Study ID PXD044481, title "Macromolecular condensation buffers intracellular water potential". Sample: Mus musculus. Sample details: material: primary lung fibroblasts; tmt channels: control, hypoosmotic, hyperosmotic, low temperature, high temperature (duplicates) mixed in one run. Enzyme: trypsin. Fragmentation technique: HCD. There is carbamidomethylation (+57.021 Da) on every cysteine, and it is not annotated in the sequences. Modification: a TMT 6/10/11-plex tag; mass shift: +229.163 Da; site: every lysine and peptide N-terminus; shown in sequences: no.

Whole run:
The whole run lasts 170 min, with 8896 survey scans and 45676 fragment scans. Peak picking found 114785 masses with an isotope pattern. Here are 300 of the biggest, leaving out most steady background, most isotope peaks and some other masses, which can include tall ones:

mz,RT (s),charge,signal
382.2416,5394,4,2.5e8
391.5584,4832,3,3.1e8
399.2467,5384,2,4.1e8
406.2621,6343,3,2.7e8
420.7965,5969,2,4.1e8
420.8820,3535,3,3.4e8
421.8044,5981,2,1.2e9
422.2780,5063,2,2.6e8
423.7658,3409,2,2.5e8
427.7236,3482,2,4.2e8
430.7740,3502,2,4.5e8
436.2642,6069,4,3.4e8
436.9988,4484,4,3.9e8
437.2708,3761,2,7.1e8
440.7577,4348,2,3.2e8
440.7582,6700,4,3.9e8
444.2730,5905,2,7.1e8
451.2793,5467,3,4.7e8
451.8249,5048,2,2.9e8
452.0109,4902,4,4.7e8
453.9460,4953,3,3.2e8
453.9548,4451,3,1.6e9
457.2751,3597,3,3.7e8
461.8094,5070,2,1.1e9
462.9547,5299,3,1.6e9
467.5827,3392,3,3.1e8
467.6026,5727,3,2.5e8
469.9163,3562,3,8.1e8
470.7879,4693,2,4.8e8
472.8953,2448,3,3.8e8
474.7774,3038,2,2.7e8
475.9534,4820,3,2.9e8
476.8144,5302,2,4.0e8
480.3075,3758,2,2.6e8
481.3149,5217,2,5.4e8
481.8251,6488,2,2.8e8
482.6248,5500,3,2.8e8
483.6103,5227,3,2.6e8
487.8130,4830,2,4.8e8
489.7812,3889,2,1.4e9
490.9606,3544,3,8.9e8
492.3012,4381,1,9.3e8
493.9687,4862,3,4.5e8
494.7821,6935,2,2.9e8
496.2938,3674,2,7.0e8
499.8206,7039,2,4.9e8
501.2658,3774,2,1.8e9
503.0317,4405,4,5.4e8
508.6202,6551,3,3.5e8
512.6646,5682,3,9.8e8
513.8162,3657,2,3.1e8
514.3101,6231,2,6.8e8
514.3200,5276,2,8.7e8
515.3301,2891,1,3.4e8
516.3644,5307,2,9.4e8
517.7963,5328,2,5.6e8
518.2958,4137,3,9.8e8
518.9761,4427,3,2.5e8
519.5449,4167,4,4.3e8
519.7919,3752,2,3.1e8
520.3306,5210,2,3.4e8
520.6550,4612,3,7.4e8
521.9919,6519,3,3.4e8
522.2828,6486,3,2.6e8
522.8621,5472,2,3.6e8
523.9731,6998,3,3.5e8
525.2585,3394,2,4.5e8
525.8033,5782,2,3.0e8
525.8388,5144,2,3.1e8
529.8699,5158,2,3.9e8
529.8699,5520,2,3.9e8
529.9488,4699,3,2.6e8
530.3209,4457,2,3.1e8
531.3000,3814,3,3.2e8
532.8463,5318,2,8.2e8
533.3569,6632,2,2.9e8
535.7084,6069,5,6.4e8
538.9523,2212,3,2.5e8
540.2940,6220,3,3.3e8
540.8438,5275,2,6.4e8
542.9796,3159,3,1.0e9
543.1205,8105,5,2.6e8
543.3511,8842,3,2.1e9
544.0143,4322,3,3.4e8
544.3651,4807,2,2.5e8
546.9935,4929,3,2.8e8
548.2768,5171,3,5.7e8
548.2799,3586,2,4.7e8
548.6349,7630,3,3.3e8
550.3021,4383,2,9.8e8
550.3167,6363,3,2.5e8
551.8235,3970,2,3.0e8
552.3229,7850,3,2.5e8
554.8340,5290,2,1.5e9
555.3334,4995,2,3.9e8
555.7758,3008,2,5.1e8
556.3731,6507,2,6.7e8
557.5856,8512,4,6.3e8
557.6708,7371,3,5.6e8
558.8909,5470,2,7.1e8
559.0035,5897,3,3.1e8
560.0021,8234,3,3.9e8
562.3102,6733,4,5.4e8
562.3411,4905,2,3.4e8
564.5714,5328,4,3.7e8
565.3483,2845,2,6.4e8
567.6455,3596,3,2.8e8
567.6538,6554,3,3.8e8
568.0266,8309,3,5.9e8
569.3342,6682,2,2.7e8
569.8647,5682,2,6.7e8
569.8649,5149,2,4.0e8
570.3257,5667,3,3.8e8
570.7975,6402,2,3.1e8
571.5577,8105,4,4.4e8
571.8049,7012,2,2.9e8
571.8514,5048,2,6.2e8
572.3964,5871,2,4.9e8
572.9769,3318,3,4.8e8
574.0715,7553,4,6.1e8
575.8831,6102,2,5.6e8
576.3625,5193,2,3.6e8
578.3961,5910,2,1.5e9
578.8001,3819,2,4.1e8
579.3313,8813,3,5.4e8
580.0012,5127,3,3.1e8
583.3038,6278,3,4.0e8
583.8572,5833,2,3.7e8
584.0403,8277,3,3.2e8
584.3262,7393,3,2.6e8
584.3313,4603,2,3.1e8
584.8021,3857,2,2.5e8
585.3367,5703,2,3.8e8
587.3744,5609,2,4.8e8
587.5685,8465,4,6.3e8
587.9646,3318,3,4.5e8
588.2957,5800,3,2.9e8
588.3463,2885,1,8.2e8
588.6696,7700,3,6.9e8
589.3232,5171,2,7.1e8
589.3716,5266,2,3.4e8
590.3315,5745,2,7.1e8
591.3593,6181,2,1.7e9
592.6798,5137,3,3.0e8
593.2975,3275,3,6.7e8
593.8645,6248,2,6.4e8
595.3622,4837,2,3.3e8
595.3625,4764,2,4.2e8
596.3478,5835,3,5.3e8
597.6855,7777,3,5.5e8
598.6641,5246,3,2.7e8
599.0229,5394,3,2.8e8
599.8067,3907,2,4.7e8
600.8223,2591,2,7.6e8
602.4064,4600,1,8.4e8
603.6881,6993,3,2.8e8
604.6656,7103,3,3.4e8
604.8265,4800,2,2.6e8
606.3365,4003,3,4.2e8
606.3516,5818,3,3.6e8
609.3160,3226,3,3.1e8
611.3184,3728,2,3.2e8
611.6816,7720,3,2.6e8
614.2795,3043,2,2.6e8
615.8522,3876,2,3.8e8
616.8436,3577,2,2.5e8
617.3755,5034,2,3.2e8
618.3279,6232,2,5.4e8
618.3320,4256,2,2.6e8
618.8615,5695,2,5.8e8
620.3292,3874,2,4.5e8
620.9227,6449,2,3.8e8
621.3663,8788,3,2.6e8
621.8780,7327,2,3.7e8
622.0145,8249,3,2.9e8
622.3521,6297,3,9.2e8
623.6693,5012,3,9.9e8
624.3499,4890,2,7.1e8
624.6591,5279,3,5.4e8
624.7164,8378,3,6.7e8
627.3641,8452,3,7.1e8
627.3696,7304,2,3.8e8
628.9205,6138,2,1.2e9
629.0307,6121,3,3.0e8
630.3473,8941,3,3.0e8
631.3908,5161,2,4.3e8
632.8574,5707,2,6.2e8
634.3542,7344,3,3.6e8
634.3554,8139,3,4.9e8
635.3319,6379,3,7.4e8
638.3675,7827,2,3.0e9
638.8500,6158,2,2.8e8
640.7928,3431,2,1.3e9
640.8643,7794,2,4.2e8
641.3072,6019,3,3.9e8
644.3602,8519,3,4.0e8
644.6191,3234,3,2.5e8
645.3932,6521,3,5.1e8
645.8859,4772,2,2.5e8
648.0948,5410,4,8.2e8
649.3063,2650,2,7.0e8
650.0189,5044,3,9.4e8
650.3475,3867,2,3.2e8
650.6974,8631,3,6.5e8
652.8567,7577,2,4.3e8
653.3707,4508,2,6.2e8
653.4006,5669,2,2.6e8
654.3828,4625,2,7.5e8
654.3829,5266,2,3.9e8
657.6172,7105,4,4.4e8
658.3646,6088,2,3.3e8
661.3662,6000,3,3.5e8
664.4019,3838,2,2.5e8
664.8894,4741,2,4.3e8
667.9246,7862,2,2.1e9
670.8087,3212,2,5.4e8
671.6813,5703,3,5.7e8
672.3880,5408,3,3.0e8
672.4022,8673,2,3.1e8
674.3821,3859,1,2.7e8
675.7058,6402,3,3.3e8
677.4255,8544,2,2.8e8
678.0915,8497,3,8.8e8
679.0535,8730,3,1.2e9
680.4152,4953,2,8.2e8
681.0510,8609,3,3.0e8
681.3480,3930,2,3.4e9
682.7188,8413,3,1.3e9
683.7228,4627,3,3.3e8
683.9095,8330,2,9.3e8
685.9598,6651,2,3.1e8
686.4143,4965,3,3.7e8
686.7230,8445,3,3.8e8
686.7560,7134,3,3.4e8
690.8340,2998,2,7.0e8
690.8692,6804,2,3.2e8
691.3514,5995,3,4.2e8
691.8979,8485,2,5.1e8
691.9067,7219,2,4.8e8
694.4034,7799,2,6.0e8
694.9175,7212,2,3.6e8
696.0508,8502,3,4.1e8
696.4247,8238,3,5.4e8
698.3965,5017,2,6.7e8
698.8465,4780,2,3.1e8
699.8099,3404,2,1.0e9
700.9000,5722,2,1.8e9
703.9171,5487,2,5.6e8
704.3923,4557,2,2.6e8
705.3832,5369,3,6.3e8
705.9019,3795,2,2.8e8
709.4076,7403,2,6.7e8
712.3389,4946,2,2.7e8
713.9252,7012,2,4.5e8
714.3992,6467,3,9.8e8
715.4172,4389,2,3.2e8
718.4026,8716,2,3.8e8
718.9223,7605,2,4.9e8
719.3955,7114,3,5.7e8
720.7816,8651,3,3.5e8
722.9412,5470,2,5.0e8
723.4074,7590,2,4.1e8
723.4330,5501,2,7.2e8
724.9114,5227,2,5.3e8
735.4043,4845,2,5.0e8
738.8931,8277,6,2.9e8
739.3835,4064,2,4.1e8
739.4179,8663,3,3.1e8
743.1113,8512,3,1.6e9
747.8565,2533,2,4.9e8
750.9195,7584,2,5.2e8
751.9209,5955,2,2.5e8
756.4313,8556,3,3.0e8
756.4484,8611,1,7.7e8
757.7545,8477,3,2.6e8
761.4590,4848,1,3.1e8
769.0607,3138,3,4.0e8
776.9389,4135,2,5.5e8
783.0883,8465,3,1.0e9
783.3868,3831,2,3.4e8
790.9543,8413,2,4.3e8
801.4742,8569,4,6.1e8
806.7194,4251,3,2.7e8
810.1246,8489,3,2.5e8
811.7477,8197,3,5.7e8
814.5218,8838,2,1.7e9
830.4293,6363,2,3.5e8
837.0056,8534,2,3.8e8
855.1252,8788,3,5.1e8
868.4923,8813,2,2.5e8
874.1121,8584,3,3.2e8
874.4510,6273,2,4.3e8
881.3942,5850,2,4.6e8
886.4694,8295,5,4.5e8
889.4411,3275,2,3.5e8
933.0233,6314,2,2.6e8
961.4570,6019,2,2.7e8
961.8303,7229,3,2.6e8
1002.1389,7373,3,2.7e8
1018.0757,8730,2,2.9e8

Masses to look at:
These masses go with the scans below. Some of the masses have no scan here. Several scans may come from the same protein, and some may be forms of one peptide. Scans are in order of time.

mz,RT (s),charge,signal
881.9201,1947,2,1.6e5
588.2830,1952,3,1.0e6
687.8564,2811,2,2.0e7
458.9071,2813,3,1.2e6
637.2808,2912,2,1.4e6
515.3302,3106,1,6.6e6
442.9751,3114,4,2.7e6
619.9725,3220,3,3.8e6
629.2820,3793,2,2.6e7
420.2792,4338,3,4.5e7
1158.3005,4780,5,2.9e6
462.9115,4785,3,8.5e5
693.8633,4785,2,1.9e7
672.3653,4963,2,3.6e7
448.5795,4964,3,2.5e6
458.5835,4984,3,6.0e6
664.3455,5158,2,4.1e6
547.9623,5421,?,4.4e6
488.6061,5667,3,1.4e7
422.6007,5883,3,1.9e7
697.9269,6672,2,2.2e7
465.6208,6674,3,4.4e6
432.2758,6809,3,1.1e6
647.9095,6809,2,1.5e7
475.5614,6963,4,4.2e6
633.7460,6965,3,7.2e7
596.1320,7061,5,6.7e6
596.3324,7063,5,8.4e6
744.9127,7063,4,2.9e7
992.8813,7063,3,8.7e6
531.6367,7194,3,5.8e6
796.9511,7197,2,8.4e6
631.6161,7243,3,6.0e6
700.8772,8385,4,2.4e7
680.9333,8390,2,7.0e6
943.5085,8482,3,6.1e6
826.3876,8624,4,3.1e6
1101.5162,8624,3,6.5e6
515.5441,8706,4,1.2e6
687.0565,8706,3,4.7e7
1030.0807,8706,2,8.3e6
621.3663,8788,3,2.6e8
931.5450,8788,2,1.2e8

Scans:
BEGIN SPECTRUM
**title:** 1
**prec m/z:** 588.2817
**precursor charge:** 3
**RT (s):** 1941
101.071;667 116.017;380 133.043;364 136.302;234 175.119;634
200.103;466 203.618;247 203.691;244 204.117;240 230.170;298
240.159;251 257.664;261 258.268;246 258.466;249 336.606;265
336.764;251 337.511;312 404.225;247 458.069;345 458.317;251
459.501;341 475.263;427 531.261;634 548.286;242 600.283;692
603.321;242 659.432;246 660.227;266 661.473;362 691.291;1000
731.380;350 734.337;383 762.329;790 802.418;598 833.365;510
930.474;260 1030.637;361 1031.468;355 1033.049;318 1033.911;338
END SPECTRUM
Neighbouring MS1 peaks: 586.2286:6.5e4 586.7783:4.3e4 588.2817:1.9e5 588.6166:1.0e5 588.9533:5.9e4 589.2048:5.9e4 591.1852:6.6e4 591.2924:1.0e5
Peptide call: GEDCAAQAQQATQR
ID confidence: firm, 99%
Protein: Leucine zipper putative tumor suppressor 2 (Lzts2, Q91YU6)
Labelled peaks:
175.119  y1
404.225  y3
475.263  y4
603.321  y5
731.380  y6
802.418  y7
930.474  y8
531.261  b3
691.291  b4
762.329  b5
833.365  b6
734.337  a5
101.071  imm. Q
133.043  imm. C(cam)
230.170  whole tag

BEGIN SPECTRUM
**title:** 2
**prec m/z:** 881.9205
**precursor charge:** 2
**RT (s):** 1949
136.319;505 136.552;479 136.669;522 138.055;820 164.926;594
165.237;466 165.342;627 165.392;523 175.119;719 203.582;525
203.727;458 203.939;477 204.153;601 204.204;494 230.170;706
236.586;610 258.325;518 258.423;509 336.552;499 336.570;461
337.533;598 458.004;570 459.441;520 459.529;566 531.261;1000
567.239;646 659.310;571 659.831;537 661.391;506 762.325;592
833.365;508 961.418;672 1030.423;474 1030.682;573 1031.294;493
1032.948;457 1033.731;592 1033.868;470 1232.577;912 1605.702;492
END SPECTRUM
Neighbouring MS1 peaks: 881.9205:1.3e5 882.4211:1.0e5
Same neutral mass as scan 1, in a different charge state and at about the same time. The peaks in common include that scan's b3, b5, b6 and y1.
Peptide call: GEDCAAQAQQATQR
ID confidence: good, 90%
Protein: Leucine zipper putative tumor suppressor 2 (Lzts2, Q91YU6)
Labelled peaks:
175.119  y1
1232.577  y11
531.261  b3
762.325  b5
833.365  b6
961.418  b7
230.170  whole tag

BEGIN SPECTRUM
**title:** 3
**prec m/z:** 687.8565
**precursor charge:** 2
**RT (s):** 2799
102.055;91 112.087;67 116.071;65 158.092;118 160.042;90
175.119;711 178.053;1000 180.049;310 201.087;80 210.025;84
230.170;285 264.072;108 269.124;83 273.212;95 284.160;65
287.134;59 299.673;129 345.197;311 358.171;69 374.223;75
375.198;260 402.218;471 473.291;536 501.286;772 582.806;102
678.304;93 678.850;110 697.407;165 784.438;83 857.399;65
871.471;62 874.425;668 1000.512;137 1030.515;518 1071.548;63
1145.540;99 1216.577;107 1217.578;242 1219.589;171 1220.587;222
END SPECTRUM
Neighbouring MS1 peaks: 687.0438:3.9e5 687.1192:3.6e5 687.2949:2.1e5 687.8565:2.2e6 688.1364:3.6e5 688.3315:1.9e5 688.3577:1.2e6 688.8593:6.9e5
Peptide call: DGVPVSSEAER
ID confidence: firm, 99%
Protein: Endoplasmic reticulum-Golgi intermediate compartment protein 3 (Ergic3, Q9CQE7)
Labelled peaks:
175.119  y1
375.198  y3
678.304  y6
874.425  y8
1030.515  y10
345.197  b1
402.218  b2
501.286  b3
697.407  b5
784.438  b6
871.471  b7
1000.512  b8
1071.548  b9
158.092  y1-NH3
287.134  y2-NH3
358.171  y3-NH3
857.399  y8-NH3
374.223  a2
473.291  a3
678.850  precursor-H2O^2
201.087  int EA
284.160  int PVS
102.055  imm. E
112.087  imm. R-NH3
230.170  whole tag

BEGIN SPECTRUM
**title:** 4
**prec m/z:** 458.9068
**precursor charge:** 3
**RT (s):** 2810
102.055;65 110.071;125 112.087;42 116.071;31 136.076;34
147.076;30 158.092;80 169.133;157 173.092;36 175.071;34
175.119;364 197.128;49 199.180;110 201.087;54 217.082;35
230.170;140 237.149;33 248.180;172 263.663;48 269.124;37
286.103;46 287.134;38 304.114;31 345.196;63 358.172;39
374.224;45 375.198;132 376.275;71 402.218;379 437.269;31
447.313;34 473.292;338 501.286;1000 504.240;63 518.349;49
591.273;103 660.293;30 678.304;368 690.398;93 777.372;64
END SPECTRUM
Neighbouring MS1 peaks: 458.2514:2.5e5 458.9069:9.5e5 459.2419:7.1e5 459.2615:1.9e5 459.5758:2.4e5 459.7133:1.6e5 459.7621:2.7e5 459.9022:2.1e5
Same neutral mass as scan 3, at another charge and at about the same time. Recurring here: that scan's b1, b2, b3, y1, y3 and y6.
Peptide call: DGVPVSSEAER
ID confidence: firm, 99%
Protein: Endoplasmic reticulum-Golgi intermediate compartment protein 3 (Ergic3, Q9CQE7)
Labelled peaks:
175.119  y1
375.198  y3
504.240  y4
591.273  y5
678.304  y6
777.372  y7
345.196  b1
402.218  b2
501.286  b3
158.092  y1-NH3
287.134  y2-NH3
358.172  y3-NH3
660.293  y6-H2O
374.224  a2
473.292  a3
147.076  int SS-CO
169.133  int VP-CO
173.092  int EA-CO
175.071  int SS
197.128  int VP
201.087  int EA
217.082  int SE
286.103  int SSE-H2O
304.114  int SSE
102.055  imm. E
112.087  imm. R-NH3
230.170  whole tag

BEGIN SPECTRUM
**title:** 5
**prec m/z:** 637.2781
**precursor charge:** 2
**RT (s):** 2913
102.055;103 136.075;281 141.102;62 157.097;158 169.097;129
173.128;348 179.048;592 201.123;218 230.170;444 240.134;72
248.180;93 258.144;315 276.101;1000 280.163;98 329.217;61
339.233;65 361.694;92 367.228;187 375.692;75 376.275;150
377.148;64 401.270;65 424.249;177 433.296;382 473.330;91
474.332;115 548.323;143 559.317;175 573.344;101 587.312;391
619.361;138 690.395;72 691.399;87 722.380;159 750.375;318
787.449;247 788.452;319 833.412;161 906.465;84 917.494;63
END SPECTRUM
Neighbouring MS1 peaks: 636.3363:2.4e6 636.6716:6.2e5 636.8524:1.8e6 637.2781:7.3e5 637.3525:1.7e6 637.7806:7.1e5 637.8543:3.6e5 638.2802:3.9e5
Peptide call: HGYYM(ox)TPC
ID confidence: firm, 99%
Protein: 4-trimethylaminobutyraldehyde dehydrogenase (Aldh9a1, Q9JLJ2)
Labelled peaks:
179.048  y1
276.101  y2
377.148  y3
367.228  b1
424.249  b2
587.312  b3
750.375  b4
375.692  b4^2
833.412  b5-CH4SO
339.233  a1
559.317  a3
722.380  a4
136.075  imm. Y
230.170  whole tag

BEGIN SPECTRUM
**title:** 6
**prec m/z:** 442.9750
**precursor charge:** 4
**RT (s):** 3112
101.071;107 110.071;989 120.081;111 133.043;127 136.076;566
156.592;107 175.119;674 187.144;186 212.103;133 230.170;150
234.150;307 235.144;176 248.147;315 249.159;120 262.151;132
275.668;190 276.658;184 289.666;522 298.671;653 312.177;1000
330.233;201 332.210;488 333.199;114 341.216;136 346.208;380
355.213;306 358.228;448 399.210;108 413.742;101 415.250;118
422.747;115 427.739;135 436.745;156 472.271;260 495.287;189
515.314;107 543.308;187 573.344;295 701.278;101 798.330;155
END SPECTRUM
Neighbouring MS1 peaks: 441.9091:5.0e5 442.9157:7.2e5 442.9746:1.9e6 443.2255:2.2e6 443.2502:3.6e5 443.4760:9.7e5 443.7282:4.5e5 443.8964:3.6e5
Peptide call: QGGAATGQFLCHHR
ID confidence: tentative, 50%
Protein: 4-trimethylaminobutyraldehyde dehydrogenase (Aldh9a1, Q9JLJ2), if the peptide is right
Labelled peaks:
175.119  y1
312.177  y2
156.592  y2^2
358.228  b1
415.250  b2
472.271  b3
543.308  b4
330.233  a1
515.314  a4
101.071  imm. Q
110.071  imm. H
120.081  imm. F
133.043  imm. C(cam)
230.170  whole tag

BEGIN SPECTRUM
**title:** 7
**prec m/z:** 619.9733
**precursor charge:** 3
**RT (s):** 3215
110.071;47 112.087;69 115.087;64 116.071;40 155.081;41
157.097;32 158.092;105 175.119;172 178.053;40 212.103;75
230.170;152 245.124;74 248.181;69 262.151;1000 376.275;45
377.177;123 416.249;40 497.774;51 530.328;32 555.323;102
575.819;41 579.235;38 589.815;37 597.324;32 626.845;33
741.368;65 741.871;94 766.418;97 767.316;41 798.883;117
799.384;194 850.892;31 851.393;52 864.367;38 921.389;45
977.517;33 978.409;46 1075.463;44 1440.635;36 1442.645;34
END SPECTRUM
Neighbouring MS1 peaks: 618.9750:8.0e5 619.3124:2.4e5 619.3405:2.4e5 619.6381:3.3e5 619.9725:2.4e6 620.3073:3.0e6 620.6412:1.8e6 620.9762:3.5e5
Peptide call: WRPNPGGPSTSDDSR
ID confidence: firm, 99%
Protein: Zinc finger CCHC-type and RNA-binding motif-containing protein 1 (Zcrb1, Q9CZ96)
Labelled peaks:
175.119  y1
262.151  y2
377.177  y3
579.235  y5
767.316  y7
864.367  y8
921.389  y9
978.409  y10
1075.463  y11
416.249  b1
497.774  b7^2
589.815  b9^2
741.368  b12^2
798.883  b13^2
158.092  y1-NH3
245.124  y2-NH3
555.323  b2-NH3
766.418  b4-NH3
977.517  b7-NH3
155.081  int PG
212.103  int PN
112.087  imm. R-NH3
230.170  whole tag
741.871  b12^2 isotope
799.384  b13^2 isotope

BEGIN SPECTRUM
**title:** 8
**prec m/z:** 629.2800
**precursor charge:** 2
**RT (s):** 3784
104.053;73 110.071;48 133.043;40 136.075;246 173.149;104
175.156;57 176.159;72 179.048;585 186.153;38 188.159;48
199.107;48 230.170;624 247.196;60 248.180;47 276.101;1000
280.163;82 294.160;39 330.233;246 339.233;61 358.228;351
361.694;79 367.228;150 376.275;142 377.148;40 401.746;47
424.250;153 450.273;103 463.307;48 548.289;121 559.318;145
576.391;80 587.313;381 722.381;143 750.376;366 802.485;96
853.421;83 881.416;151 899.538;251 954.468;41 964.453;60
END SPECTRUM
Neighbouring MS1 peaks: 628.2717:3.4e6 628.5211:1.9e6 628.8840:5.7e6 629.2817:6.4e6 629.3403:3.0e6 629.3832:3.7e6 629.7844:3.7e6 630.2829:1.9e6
Compared with scan 5, this peptide measures about 16.00 Da lighter. The peaks in common include scan 5's b1, b2, b3, b4, y1, y2 and y3.
Peptide call: HGYYMTPC
ID confidence: firm, 99%
Protein: 4-trimethylaminobutyraldehyde dehydrogenase (Aldh9a1, Q9JLJ2)
Labelled peaks:
179.048  y1
276.101  y2
377.148  y3
367.228  b1
424.250  b2
587.313  b3
750.376  b4
881.416  b5
964.453  b6-H2O
339.233  a1
559.318  a3
722.381  a4
853.421  a5
199.107  int TP
104.053  imm. M
110.071  imm. H
133.043  imm. C(cam)
136.075  imm. Y
230.170  whole tag

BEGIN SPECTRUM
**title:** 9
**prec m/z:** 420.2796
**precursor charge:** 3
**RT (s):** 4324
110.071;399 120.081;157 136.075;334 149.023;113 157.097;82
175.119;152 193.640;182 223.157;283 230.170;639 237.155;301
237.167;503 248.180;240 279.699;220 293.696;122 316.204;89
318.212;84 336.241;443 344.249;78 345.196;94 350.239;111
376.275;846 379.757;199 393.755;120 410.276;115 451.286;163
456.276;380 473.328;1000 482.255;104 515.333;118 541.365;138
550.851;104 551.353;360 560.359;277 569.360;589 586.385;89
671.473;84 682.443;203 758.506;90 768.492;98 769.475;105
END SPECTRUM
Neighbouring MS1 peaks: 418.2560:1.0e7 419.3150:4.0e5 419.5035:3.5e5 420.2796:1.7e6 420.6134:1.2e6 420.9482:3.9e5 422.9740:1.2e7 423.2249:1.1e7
Peptide call: RSLLSPK
ID confidence: firm, 99%
Protein: Protein FAM98A (Fam98a, Q3TJZ6) (or a close relative)
Labelled peaks:
376.275  y1
473.328  y2
237.167  y2^2
560.359  y3
193.640  b1^2
237.155  b2^2
586.385  b3
293.696  b3^2
350.239  b4^2
393.755  b5^2
456.276  b2-NH3
569.360  b3-NH3
682.443  b4-NH3
768.492  b5-H2O
769.475  b5-NH3
230.170  whole tag

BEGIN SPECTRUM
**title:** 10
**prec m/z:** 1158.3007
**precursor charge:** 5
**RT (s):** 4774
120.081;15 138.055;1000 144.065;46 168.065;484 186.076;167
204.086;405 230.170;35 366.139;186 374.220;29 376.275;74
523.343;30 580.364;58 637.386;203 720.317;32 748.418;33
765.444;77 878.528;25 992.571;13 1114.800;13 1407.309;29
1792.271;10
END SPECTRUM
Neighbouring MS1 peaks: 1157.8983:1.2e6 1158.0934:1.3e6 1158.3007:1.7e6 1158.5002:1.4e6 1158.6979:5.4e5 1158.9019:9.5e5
Peptide call: no peptide assigned

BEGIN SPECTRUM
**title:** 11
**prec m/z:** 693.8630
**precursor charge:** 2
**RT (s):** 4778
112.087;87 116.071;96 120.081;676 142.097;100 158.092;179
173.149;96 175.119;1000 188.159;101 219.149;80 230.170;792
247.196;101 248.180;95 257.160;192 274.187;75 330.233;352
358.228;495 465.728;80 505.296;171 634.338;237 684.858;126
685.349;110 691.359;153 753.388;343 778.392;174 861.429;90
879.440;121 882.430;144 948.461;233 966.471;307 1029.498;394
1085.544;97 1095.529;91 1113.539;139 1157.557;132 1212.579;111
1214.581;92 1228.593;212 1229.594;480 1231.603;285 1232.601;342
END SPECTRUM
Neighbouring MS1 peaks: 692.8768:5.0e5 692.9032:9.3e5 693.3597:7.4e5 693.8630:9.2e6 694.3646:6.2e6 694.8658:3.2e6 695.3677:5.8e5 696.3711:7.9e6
Peptide call: QFEGSTSFVR
ID confidence: firm, 99%
Protein: Syntaxin-binding protein 6 (Stxbp6, Q8R3T5)
Labelled peaks:
175.119  y1
274.187  y2
753.388  y7
882.430  y8
1029.498  y9
358.228  b1
505.296  b2
634.338  b3
691.359  b4
778.392  b5
879.440  b6
966.471  b7
1113.539  b8
158.092  y1-NH3
257.160  y2-NH3
861.429  b6-H2O
948.461  b7-H2O
1095.529  b8-H2O
330.233  a1
1085.544  a8
684.858  precursor-H2O^2
685.349  precursor-NH3^2
112.087  imm. R-NH3
120.081  imm. F
230.170  whole tag

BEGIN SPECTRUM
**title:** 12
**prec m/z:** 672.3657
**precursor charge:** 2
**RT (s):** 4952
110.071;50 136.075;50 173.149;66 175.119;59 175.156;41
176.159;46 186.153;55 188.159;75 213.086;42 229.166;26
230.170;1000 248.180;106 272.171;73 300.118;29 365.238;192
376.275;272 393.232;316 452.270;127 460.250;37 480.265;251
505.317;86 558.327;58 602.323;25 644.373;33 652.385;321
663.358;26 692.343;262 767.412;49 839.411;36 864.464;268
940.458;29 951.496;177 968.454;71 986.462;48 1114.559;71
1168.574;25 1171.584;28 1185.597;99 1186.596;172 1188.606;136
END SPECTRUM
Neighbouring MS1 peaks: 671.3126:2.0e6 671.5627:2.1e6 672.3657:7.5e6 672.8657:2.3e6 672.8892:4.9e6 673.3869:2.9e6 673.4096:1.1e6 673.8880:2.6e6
Peptide call: YSPDFEK
ID confidence: firm, 99%
Protein: Glutathione S-transferase Mu 2 (Gstm2, P15626) (or a close relative)
Labelled peaks:
376.275  y1
505.317  y2
652.385  y3
767.412  y4
864.464  y5
951.496  y6
393.232  b1
480.265  b2
692.343  b4
839.411  b5
968.454  b6
365.238  a1
452.270  a2
940.458  a6
663.358  precursor-H2O^2
213.086  int PD
300.118  int SPD
136.075  imm. Y
230.170  whole tag

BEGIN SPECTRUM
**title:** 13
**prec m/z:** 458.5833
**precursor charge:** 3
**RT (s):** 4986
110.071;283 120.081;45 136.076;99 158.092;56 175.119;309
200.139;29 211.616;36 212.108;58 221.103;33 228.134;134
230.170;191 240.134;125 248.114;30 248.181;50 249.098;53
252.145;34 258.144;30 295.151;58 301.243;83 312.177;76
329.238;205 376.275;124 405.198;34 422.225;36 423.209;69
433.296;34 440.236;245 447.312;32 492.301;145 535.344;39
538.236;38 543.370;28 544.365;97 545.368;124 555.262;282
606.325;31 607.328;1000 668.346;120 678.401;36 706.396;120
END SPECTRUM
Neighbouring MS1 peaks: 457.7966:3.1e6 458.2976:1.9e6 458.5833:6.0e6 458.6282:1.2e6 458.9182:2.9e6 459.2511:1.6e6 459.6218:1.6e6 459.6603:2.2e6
Peptide call: VYDVLDQHR
ID confidence: firm, 99%
Protein: Glutathione S-transferase Mu 2 (Gstm2, P15626) (or a close relative)
Labelled peaks:
175.119  y1
312.177  y2
440.236  y3
555.262  y4
668.346  y5
329.238  b1
492.301  b2
607.328  b3
706.396  b4
158.092  y1-NH3
295.151  y2-NH3
422.225  y3-H2O
423.209  y3-NH3
212.108  y3-NH3^2
538.236  y4-NH3
301.243  a1
678.401  a4
110.071  imm. H
136.076  imm. Y
230.170  whole tag

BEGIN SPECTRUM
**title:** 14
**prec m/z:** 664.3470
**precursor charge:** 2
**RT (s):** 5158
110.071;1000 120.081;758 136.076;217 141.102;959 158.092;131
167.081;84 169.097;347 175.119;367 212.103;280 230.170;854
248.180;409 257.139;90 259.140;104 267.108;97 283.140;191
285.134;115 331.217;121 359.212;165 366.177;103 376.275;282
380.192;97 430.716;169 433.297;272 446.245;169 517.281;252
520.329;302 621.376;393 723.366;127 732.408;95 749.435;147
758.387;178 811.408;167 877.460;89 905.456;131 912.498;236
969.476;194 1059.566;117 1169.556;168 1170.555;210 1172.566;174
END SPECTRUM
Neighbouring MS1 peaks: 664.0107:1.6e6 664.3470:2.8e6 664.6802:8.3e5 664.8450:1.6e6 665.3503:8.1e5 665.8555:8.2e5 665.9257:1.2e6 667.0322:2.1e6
Peptide call: ESAPGSFFTR
ID confidence: firm, 99%
Protein: FAD-dependent oxidoreductase domain-containing protein 2 (Foxred2, Q3USW5)
Labelled peaks:
175.119  y1
811.408  y7
969.476  y9
359.212  b1
446.245  b2
517.281  b3
758.387  b6
905.456  b7
158.092  y1-NH3
259.140  y2-NH3
331.217  a1
877.460  a7
120.081  imm. F
230.170  whole tag

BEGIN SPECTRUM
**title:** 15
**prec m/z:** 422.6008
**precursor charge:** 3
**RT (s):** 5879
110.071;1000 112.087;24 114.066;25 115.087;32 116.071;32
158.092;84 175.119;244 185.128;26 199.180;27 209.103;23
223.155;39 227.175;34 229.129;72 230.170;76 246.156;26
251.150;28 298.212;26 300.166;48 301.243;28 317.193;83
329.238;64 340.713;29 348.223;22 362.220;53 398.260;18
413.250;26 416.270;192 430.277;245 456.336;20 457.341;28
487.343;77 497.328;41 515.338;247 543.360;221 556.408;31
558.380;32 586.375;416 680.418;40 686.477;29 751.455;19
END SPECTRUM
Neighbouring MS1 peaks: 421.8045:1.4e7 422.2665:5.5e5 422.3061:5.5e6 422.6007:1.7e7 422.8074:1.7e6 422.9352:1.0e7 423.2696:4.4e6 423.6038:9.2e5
Peptide call: VSVAHLLAAR
ID confidence: firm, 99%
Protein: Protein FAM98A (Fam98a, Q3TJZ6)
Labelled peaks:
175.119  y1
246.156  y2
317.193  y3
430.277  y4
543.360  y5
680.418  y6
340.713  y6^2
751.455  y7
329.238  b1
416.270  b2
515.338  b3
586.375  b4
362.220  b5^2
158.092  y1-NH3
229.129  y2-NH3
300.166  y3-NH3
413.250  y4-NH3
398.260  b2-H2O
497.328  b3-H2O
301.243  a1
487.343  a3
558.380  a4
185.128  int LA
199.180  int LL-CO
209.103  int AH
223.155  int HL-CO
227.175  int LL
251.150  int HL
298.212  int LLA
110.071  imm. H
112.087  imm. R-NH3
230.170  whole tag

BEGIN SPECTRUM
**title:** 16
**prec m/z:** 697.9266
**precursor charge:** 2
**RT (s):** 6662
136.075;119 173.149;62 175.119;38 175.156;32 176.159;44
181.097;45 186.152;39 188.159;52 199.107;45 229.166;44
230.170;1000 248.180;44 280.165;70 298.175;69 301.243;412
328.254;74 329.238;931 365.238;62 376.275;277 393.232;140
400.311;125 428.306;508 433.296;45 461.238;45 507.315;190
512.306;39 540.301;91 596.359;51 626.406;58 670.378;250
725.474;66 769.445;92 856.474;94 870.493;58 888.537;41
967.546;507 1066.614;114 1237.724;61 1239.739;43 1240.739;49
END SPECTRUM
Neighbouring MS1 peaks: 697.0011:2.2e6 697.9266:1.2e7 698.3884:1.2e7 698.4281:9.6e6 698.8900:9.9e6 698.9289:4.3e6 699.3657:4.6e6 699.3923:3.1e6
Peptide call: VVPTVYMK
ID confidence: firm, 99%
Protein: Endoplasmic reticulum-Golgi intermediate compartment protein 3 (Ergic3, Q9CQE7)
Labelled peaks:
376.275  y1
507.315  y2
670.378  y3
769.445  y4
870.493  y5
967.546  y6
1066.614  y7
329.238  b1
428.306  b2
626.406  b4
725.474  b5
888.537  b6
301.243  a1
400.311  a2
181.097  int PT-H2O
199.107  int PT
280.165  int VPT-H2O
298.175  int VPT
461.238  int PTVY
136.075  imm. Y
230.170  whole tag

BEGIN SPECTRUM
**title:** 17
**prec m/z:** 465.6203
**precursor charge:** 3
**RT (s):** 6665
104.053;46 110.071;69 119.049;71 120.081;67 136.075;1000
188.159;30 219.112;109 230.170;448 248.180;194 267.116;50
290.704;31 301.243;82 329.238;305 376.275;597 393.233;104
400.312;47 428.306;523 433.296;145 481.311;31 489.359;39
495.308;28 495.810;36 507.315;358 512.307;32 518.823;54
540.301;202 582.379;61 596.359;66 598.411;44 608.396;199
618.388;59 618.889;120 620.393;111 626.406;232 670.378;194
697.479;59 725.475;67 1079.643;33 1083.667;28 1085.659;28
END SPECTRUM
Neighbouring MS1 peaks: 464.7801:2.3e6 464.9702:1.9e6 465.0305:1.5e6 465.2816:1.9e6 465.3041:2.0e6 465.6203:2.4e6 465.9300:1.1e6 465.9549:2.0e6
Same neutral mass as scan 16, in a different charge state and at about the same time. Recurring here: scan 16's b1, b2, b4, b5, y1, y2 and y3.
Peptide call: VVPTVYMK
ID confidence: firm, 99%
Protein: Endoplasmic reticulum-Golgi intermediate compartment protein 3 (Ergic3, Q9CQE7)
Labelled peaks:
376.275  y1
507.315  y2
670.378  y3
329.238  b1
428.306  b2
626.406  b4
725.475  b5
608.396  b4-H2O
301.243  a1
400.312  a2
598.411  a4
697.479  a5
104.053  imm. M
136.075  imm. Y
230.170  whole tag

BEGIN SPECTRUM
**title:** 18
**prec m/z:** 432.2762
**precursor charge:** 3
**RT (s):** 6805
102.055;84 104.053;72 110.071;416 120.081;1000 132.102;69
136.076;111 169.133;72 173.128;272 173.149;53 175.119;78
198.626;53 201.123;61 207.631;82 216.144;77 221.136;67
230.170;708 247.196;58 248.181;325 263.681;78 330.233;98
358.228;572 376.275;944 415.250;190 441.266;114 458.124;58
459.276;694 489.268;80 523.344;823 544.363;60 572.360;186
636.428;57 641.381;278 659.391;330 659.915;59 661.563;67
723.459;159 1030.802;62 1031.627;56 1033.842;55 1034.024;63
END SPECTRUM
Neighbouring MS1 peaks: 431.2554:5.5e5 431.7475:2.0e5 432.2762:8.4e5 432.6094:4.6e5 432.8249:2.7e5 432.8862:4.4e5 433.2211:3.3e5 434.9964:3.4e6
Peptide call: QTISLFK
ID confidence: firm, 99%
Protein: E3 ubiquitin-protein ligase CBL (Cbl, P22682)
Labelled peaks:
376.275  y1
523.344  y2
636.428  y3
723.459  y4
358.228  b1
459.276  b2
572.360  b3
659.391  b4
441.266  b2-H2O
641.381  b4-H2O
330.233  a1
544.363  a3
173.128  int IS-CO
201.123  int IS
120.081  imm. F
230.170  whole tag

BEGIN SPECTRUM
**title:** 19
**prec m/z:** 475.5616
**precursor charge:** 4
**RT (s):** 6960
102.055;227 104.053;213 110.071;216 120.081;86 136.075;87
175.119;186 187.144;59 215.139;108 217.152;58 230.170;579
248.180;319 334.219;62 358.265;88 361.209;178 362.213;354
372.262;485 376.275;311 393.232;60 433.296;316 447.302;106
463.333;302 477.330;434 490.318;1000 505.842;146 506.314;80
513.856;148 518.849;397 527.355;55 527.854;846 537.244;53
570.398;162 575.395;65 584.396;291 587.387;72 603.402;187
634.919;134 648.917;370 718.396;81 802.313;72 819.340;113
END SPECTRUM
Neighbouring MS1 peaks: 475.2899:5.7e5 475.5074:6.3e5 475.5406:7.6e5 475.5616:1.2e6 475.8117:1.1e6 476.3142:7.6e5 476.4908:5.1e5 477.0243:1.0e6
Peptide call: GVKPITLELGGK
ID confidence: firm, 99%
Protein: 4-trimethylaminobutyraldehyde dehydrogenase (Aldh9a1, Q9JLJ2)
Labelled peaks:
376.275  y1
433.296  y2
217.152  y2^2
490.318  y3
603.402  y4
372.262  b3^2
477.330  b5^2
527.854  b6^2
584.396  b7^2
648.917  b8^2
518.849  b6-H2O^2
575.395  b7-H2O^2
358.265  a2
187.144  int IT-CO
215.139  int IT
102.055  imm. E
230.170  whole tag

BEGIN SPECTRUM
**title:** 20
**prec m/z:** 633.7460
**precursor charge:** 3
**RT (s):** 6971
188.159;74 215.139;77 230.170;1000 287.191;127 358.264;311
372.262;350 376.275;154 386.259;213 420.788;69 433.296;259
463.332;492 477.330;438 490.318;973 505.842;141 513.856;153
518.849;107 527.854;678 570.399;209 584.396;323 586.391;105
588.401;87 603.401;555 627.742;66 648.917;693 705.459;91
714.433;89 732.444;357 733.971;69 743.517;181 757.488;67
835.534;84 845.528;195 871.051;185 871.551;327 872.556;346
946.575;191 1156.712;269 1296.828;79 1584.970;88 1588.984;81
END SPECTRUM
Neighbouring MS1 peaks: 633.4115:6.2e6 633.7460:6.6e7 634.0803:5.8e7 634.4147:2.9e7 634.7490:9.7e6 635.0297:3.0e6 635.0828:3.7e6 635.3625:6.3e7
The same neutral mass as scan 19, in a different charge state and at about the same time. Shared peaks include that scan's b5^2, b6^2, b7^2, b8^2, y1, y2, y3 and y4.
Peptide call: GVKPITLELGGK
ID confidence: firm, 99%
Protein: 4-trimethylaminobutyraldehyde dehydrogenase (Aldh9a1, Q9JLJ2)
Labelled peaks:
376.275  y1
433.296  y2
490.318  y3
603.401  y4
732.444  y5
845.528  y6
946.575  y7
1156.712  y9
757.488  y10^2
287.191  b1
386.259  b2
743.517  b3
372.262  b3^2
420.788  b4^2
477.330  b5^2
527.854  b6^2
584.396  b7^2
1296.828  b8
648.917  b8^2
705.459  b9^2
733.971  b10^2
714.433  y5-H2O
518.849  b6-H2O^2
358.264  a2
627.742  precursor-H2O^3
215.139  int IT
230.170  whole tag

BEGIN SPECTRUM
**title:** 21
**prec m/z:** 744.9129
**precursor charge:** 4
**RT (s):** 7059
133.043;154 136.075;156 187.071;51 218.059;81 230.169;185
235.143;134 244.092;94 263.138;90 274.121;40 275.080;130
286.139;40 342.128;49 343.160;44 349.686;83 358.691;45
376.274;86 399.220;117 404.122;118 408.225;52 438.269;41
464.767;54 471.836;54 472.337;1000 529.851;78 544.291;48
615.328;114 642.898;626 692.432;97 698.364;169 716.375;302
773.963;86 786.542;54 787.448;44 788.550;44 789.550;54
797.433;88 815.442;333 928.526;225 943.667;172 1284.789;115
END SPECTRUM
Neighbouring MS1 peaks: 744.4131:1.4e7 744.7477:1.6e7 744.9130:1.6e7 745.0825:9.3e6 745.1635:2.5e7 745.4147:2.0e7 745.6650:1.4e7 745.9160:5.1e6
Peptide call: EQGATVLCGGEVYVPEDPKLK
ID confidence: firm, 99%
Protein: 4-trimethylaminobutyraldehyde dehydrogenase (Aldh9a1, Q9JLJ2)
Labelled peaks:
376.274  y1
943.667  y4
472.337  y4^2
529.851  y5^2
1284.789  y7
642.898  y7^2
692.432  y8^2
773.963  y9^2
544.291  b3
615.328  b4
716.375  b5
815.442  b6
928.526  b7
698.364  b5-H2O
797.433  b6-H2O
787.448  a6
187.071  int GE
218.059  int CG
235.143  int VY-CO
244.092  int GGE
263.138  int VY
274.121  int LC
275.080  int CGG
286.139  int GEV
342.128  int PED
343.160  int GGEV
404.122  int CGGE
133.043  imm. C(cam)
136.075  imm. Y
230.169  whole tag

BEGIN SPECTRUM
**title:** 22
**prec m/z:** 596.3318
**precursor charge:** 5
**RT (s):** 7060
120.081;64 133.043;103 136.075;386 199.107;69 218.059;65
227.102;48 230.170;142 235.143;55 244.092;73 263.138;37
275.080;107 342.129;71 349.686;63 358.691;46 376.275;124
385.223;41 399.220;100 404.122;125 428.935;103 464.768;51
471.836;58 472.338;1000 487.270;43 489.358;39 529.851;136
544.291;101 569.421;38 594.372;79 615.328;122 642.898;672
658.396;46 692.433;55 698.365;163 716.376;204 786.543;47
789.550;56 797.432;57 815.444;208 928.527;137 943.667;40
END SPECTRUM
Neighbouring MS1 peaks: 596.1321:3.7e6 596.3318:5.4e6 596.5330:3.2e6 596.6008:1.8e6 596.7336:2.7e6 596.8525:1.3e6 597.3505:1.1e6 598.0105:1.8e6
Peptide call: EQGATVLCGGEVYVPEDPKLK isolated at M+1
ID confidence: firm, 99%
Protein: 4-trimethylaminobutyraldehyde dehydrogenase (Aldh9a1, Q9JLJ2)
Labelled peaks:
376.275  y1
489.358  y2
943.667  y4
472.338  y4^2
529.851  y5^2
594.372  y6^2
642.898  y7^2
428.935  y7^3
692.433  y8^2
487.270  b2
544.291  b3
615.328  b4
716.376  b5
815.444  b6
928.527  b7
698.365  b5-H2O
797.432  b6-H2O
199.107  int PE-CO
218.059  int CG
227.102  int PE
235.143  int VY-CO
244.092  int GGE
263.138  int VY
275.080  int CGG
342.129  int PED
404.122  int CGGE
133.043  imm. C(cam)
136.075  imm. Y
230.170  whole tag

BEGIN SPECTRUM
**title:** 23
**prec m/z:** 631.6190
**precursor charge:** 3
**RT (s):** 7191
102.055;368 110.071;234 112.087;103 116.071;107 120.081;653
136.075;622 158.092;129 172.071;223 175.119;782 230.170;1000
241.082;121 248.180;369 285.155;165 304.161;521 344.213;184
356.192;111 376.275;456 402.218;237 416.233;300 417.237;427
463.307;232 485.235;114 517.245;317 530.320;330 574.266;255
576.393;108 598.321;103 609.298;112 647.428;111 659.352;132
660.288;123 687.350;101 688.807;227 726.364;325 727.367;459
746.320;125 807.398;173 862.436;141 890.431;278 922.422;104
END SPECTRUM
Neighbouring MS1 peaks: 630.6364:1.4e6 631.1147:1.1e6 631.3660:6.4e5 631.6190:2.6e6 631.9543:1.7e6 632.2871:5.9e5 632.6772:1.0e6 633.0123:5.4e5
Peptide call: GDDGIFDDNFIEER + a sodium ion in place of a proton (+21.982 Da) (site open)
ID confidence: good, 90%
Protein: Sorting nexin-3 (Snx3, O70492)
Labelled peaks:
175.119  y1
304.161  y2
807.398  y6
688.807  y11^2
746.320  y12^2
402.218  b2
517.245  b3
574.266  b4
687.350  b5
158.092  y1-NH3
659.352  a5
102.055  imm. E
112.087  imm. R-NH3
120.081  imm. F
230.170  whole tag

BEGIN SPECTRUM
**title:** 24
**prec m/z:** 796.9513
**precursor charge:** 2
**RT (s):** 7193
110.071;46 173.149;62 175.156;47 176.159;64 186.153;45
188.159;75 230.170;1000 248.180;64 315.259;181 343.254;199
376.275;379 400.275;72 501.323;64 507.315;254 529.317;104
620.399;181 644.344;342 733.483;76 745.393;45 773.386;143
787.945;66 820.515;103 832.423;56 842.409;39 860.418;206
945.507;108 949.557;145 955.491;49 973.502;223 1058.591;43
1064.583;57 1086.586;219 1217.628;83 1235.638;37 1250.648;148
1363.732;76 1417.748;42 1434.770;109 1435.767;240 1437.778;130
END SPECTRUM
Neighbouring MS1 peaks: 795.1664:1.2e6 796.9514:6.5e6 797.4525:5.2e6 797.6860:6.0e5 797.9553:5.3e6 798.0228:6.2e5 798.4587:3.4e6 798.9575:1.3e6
Peptide call: LGEDESLLMK
ID confidence: firm, 99%
Protein: Serine/threonine-protein phosphatase 6 regulatory subunit 3 (Ppp6r3, Q922D4)
Labelled peaks:
376.275  y1
507.315  y2
620.399  y3
733.483  y4
820.515  y5
949.557  y6
1064.583  y7
1250.648  y9
343.254  b1
400.275  b2
529.317  b3
644.344  b4
773.386  b5
860.418  b6
973.502  b7
1086.586  b8
1217.628  b9
842.409  b6-H2O
955.491  b7-H2O
315.259  a1
501.323  a3
745.393  a5
832.423  a6
945.507  a7
1058.591  a8
787.945  precursor-H2O^2
230.170  whole tag

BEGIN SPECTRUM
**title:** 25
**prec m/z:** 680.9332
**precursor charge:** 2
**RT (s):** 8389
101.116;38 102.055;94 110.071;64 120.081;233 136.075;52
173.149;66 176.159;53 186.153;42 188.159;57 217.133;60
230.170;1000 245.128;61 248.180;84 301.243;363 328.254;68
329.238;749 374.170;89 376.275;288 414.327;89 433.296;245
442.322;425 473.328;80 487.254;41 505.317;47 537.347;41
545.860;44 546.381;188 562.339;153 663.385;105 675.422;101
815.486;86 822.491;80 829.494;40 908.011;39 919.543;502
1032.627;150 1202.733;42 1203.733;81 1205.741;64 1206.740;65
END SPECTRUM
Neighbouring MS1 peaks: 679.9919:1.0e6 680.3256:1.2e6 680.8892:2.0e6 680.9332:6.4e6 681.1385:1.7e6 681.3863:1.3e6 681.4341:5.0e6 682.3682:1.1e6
Peptide call: VLPFELGK
ID confidence: firm, 99%
Protein: CCR4-NOT transcription complex subunit 6 (Cnot6, Q8K3P5)
Labelled peaks:
376.275  y1
433.296  y2
546.381  y3
675.422  y4
822.491  y5
919.543  y6
1032.627  y7
329.238  b1
442.322  b2
815.486  b5
301.243  a1
414.327  a2
217.133  int PF-CO
245.128  int PF
374.170  int PFE
487.254  int LPFE
102.055  imm. E
120.081  imm. F
230.170  whole tag

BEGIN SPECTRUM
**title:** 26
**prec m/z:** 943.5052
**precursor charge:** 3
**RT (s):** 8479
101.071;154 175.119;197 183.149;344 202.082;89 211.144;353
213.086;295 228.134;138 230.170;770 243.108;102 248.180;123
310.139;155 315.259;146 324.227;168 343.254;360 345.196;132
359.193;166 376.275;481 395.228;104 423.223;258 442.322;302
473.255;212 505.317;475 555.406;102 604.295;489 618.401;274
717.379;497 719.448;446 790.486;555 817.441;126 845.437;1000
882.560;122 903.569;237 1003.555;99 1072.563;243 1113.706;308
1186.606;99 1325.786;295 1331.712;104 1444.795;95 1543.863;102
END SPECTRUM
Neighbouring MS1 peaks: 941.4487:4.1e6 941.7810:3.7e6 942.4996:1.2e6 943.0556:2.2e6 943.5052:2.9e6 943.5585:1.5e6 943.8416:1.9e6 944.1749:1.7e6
Peptide call: DQMLQVQNSTEPDPLLATLEK
ID confidence: firm, 99%
Protein: Serine/threonine-protein phosphatase 6 regulatory subunit 3 (Ppp6r3, Q922D4)
Labelled peaks:
376.275  y1
505.317  y2
618.401  y3
719.448  y4
790.486  y5
903.569  y6
1113.706  y8
1325.786  y10
345.196  b1
473.255  b2
604.295  b3
717.379  b4
845.437  b5
1072.563  b7
1186.606  b8
817.441  a5
183.149  int PL-CO
202.082  int NS
211.144  int PL
213.086  int PD
228.134  int QV
243.108  int QN
310.139  int PDP
324.227  int PLL
423.223  int PDPL
101.071  imm. Q
230.170  whole tag

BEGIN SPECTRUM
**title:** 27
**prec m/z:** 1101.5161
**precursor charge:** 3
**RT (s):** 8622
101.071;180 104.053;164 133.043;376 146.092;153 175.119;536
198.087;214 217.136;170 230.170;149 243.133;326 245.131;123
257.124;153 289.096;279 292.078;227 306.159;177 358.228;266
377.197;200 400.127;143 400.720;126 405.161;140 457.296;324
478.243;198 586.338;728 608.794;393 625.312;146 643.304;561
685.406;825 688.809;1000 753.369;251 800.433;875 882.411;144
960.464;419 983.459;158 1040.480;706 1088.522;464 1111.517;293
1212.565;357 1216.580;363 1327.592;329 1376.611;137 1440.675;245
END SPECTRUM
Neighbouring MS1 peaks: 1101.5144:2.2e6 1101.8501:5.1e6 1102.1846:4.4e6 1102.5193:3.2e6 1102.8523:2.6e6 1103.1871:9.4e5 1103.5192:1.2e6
Peptide call: QVEVDCQQCMLEILDTAGTEQFTAMR
ID confidence: firm, 99%
Protein: Ras-related protein Rap-1A (Rap1a, P62835)
Labelled peaks:
175.119  y1
306.159  y2
377.197  y3
478.243  y4
625.312  y5
753.369  y6
882.411  y7
983.459  y8
1040.480  y9
1111.517  y10
1212.565  y11
1327.592  y12
1440.675  y13
358.228  b1
457.296  b2
586.338  b3
685.406  b4
800.433  b5
960.464  b6
1088.522  b7
1216.580  b8
1376.611  b9
217.136  int ML-CO
243.133  int LE
245.131  int ML
257.124  int QQ
289.096  int CQ
292.078  int CM
405.161  int CML
101.071  imm. Q
104.053  imm. M
133.043  imm. C(cam)
230.170  whole tag

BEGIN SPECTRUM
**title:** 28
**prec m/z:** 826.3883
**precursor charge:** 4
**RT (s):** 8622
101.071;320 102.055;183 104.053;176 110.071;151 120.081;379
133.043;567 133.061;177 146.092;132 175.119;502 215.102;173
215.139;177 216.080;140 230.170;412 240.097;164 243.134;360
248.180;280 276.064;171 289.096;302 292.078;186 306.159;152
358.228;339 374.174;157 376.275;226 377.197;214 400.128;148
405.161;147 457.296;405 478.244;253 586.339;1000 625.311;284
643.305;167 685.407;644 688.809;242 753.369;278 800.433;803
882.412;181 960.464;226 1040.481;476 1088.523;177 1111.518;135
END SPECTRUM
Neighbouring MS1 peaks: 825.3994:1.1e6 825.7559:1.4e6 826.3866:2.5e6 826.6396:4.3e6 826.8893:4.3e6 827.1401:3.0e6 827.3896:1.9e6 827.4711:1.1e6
Same neutral mass as scan 27, at another charge and at about the same time. Shared peaks include that scan's y2, y3, y4, y5, y6, y7, y9 and y10.
Peptide call: QVEVDCQQCMLEILDTAGTEQFTAMR
ID confidence: firm, 99%
Protein: Ras-related protein Rap-1A (Rap1a, P62835)
Labelled peaks:
175.119  y1
306.159  y2
377.197  y3
478.244  y4
625.311  y5
753.369  y6
882.412  y7
1040.481  y9
1111.518  y10
358.228  b1
457.296  b2
586.339  b3
685.407  b4
800.433  b5
960.464  b6
1088.523  b7
215.102  int VD
215.139  int LE-CO
243.134  int LE
276.064  int DC
289.096  int CQ
292.078  int CM
374.174  int MLE
405.161  int CML
101.071  imm. Q
102.055  imm. E
104.053  imm. M
120.081  imm. F
133.043  imm. C(cam)
230.170  whole tag

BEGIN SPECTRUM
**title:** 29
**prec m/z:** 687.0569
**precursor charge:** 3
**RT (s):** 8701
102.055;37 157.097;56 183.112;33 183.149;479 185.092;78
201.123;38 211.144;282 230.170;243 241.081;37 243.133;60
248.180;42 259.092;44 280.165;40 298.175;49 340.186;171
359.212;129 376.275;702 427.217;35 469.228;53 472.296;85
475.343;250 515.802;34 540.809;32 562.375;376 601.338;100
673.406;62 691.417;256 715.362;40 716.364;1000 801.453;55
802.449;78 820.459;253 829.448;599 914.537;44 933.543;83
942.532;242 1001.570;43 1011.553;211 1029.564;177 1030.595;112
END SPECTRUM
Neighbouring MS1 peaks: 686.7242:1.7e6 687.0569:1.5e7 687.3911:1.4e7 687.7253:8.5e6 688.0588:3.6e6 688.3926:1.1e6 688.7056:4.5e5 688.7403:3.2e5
Peptide call: ELEDLLSPLEESVK
ID confidence: firm, 99%
Protein: Nuclear pore glycoprotein p62 (Nup62, Q63850)
Labelled peaks:
376.275  y1
475.343  y2
562.375  y3
691.417  y4
820.459  y5
933.543  y6
1030.595  y7
515.802  y7^2
359.212  b1
472.296  b2
601.338  b3
716.364  b4
829.448  b5
942.532  b6
1029.564  b7
673.406  y4-H2O
802.449  y5-H2O
1011.553  b7-H2O
801.453  a5
914.537  a6
1001.570  a7
157.097  int SP-CO
183.112  int LS-H2O
183.149  int PL-CO
185.092  int SP
201.123  int LS
211.144  int PL
241.081  int EE-H2O
243.133  int LE
259.092  int EE
280.165  int LSP-H2O
298.175  int LSP
340.186  int PLE
427.217  int SPLE
469.228  int PLEE
102.055  imm. E
230.170  whole tag

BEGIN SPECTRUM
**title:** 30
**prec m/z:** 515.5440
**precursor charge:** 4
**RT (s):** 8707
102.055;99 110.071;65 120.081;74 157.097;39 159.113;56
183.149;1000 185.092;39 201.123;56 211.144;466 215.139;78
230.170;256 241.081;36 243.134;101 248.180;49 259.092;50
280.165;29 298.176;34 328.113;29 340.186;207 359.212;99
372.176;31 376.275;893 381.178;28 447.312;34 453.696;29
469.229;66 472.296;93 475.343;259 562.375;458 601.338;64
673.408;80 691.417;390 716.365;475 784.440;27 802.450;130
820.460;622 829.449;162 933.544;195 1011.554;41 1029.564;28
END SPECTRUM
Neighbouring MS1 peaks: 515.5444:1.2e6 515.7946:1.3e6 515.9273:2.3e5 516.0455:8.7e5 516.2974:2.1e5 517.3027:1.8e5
Same neutral mass as scan 29, in a different charge state and at about the same time. Recurring here: scan 29's b5, b7, y1, y2, y3, y4, y5 and y6.
Peptide call: ELEDLLSPLEESVK
ID confidence: firm, 99%
Protein: Nuclear pore glycoprotein p62 (Nup62, Q63850)
Labelled peaks:
376.275  y1
475.343  y2
562.375  y3
691.417  y4
820.460  y5
933.544  y6
359.212  b1
472.296  b2
601.338  b3
716.365  b4
829.449  b5
1029.564  b7
673.408  y4-H2O
802.450  y5-H2O
1011.554  b7-H2O
157.097  int SP-CO
183.149  int PL-CO
185.092  int SP
201.123  int LS
211.144  int PL
215.139  int LE-CO
241.081  int EE-H2O
243.134  int LE
259.092  int EE
280.165  int LSP-H2O
298.176  int LSP
340.186  int PLE
372.176  int LEE
469.229  int PLEE
102.055  imm. E
230.170  whole tag

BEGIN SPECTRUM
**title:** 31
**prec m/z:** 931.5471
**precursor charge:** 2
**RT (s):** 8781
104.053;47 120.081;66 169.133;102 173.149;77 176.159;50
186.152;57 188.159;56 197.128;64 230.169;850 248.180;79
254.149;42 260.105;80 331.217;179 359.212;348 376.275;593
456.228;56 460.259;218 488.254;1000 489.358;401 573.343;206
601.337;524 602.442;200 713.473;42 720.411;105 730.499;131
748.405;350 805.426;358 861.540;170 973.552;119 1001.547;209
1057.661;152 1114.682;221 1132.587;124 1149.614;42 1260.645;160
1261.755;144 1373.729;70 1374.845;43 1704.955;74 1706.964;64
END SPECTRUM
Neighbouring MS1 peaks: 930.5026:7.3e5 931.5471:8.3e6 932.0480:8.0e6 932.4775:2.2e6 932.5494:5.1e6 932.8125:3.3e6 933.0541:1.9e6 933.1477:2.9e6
Peptide call: EEIFGPVMQILK
ID confidence: firm, 99%
Protein: Aldehyde dehydrogenase, mitochondrial (Aldh2, P47738)
Labelled peaks:
376.275  y1
489.358  y2
602.442  y3
730.499  y4
861.540  y5
1057.661  y7
1114.682  y8
1261.755  y9
1374.845  y10
359.212  b1
488.254  b2
601.337  b3
748.405  b4
805.426  b5
1001.547  b7
1132.587  b8
1260.645  b9
1373.729  b10
713.473  y4-NH3
331.217  a1
460.259  a2
573.343  a3
720.411  a4
973.552  a7
169.133  int PV-CO
197.128  int PV
254.149  int GPV
260.105  int MQ
456.228  int PVMQ
104.053  imm. M
120.081  imm. F
230.169  whole tag

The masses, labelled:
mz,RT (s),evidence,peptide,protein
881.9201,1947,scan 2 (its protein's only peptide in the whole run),GEDCAAQAQQATQR,Lzts2 (rests on one peptide)
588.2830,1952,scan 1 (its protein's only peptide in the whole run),GEDCAAQAQQATQR,Lzts2 (rests on one peptide)
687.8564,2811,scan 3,DGVPVSSEAER,Ergic3
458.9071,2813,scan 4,DGVPVSSEAER,Ergic3
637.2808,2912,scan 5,HGYYM(ox)TPC,Aldh9a1
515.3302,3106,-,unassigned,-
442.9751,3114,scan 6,QGGAATGQFLCHHR (uncertain),"Aldh9a1, if the peptide is right"
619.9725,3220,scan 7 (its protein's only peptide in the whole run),WRPNPGGPSTSDDSR,Zcrb1 (rests on one peptide)
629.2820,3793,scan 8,HGYYMTPC,Aldh9a1
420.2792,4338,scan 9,RSLLSPK,Fam98a (or a close relative)
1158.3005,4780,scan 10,unassigned,-
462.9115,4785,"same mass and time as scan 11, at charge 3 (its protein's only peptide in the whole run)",QFEGSTSFVR,Stxbp6 (rests on one peptide)
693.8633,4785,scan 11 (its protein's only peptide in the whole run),QFEGSTSFVR,Stxbp6 (rests on one peptide)
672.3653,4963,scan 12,YSPDFEK,Gstm2 (or a close relative)
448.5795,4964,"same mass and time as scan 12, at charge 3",YSPDFEK,Gstm2 (or a close relative)
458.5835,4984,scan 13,VYDVLDQHR,Gstm2 (or a close relative)
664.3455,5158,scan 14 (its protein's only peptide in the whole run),ESAPGSFFTR,Foxred2 (rests on one peptide)
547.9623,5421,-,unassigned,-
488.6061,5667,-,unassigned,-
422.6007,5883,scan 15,VSVAHLLAAR,Fam98a
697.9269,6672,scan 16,VVPTVYMK,Ergic3
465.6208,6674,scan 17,VVPTVYMK,Ergic3
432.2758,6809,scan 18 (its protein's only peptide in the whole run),QTISLFK,Cbl (rests on one peptide)
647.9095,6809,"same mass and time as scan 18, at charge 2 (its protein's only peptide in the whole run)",QTISLFK,Cbl (rests on one peptide)
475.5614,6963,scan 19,GVKPITLELGGK,Aldh9a1
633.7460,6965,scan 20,GVKPITLELGGK,Aldh9a1
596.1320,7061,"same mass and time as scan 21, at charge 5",EQGATVLCGGEVYVPEDPKLK,Aldh9a1
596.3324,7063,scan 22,EQGATVLCGGEVYVPEDPKLK isolated at M+1,Aldh9a1
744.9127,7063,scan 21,EQGATVLCGGEVYVPEDPKLK,Aldh9a1
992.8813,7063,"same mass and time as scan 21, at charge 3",EQGATVLCGGEVYVPEDPKLK,Aldh9a1
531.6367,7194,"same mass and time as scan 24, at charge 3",LGEDESLLMK,Ppp6r3
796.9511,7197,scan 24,LGEDESLLMK,Ppp6r3
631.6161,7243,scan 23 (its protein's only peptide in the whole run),GDDGIFDDNFIEER with a sodium ion in place of a proton (+21.982 Da) (unlocalised),Snx3 (rests on one peptide)
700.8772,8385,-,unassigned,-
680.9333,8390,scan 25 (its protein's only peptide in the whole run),VLPFELGK,Cnot6 (rests on one peptide)
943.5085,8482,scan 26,DQMLQVQNSTEPDPLLATLEK,Ppp6r3
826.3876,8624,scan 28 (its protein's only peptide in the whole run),QVEVDCQQCMLEILDTAGTEQFTAMR,Rap1a (rests on one peptide)
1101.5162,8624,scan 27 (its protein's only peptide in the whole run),QVEVDCQQCMLEILDTAGTEQFTAMR,Rap1a (rests on one peptide)
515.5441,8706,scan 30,ELEDLLSPLEESVK,Nup62
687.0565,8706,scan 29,ELEDLLSPLEESVK,Nup62
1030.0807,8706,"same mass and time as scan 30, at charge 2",ELEDLLSPLEESVK,Nup62
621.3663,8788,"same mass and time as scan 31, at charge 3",EEIFGPVMQILK,Aldh2
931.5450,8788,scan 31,EEIFGPVMQILK,Aldh2

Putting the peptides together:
- Scans 3, 4, 16 and 17: 2 peptides of Endoplasmic reticulum-Golgi intermediate compartment protein 3 (Ergic3, Q9CQE7). These scans cover residues 111-121 and 282-289 of its 383 residues.
- Scans 5, 8, 19, 20, 21 and 22: 3 peptides of 4-trimethylaminobutyraldehyde dehydrogenase (Aldh9a1, Q9JLJ2). These scans cover residues 247-258 and 348-376 of its 494 residues. Scan 6 may belong here too.
- Scans 9 and 15: 2 peptides of Protein FAM98A (Fam98a, Q3TJZ6). These scans cover residues 254-260 and 263-272 of its 515 residues. 1 of the peptides could also come from a close relative.
- Scans 12 and 13: 2 peptides of Glutathione S-transferase Mu 2 (Gstm2, P15626). These scans cover residues 116-122 and 160-168 of its 218 residues. Each could also come from a close relative.
- Scans 24 and 26: 2 peptides of Serine/threonine-protein phosphatase 6 regulatory subunit 3 (Ppp6r3, Q922D4). These scans cover residues 96-105 and 224-244 of its 844 residues.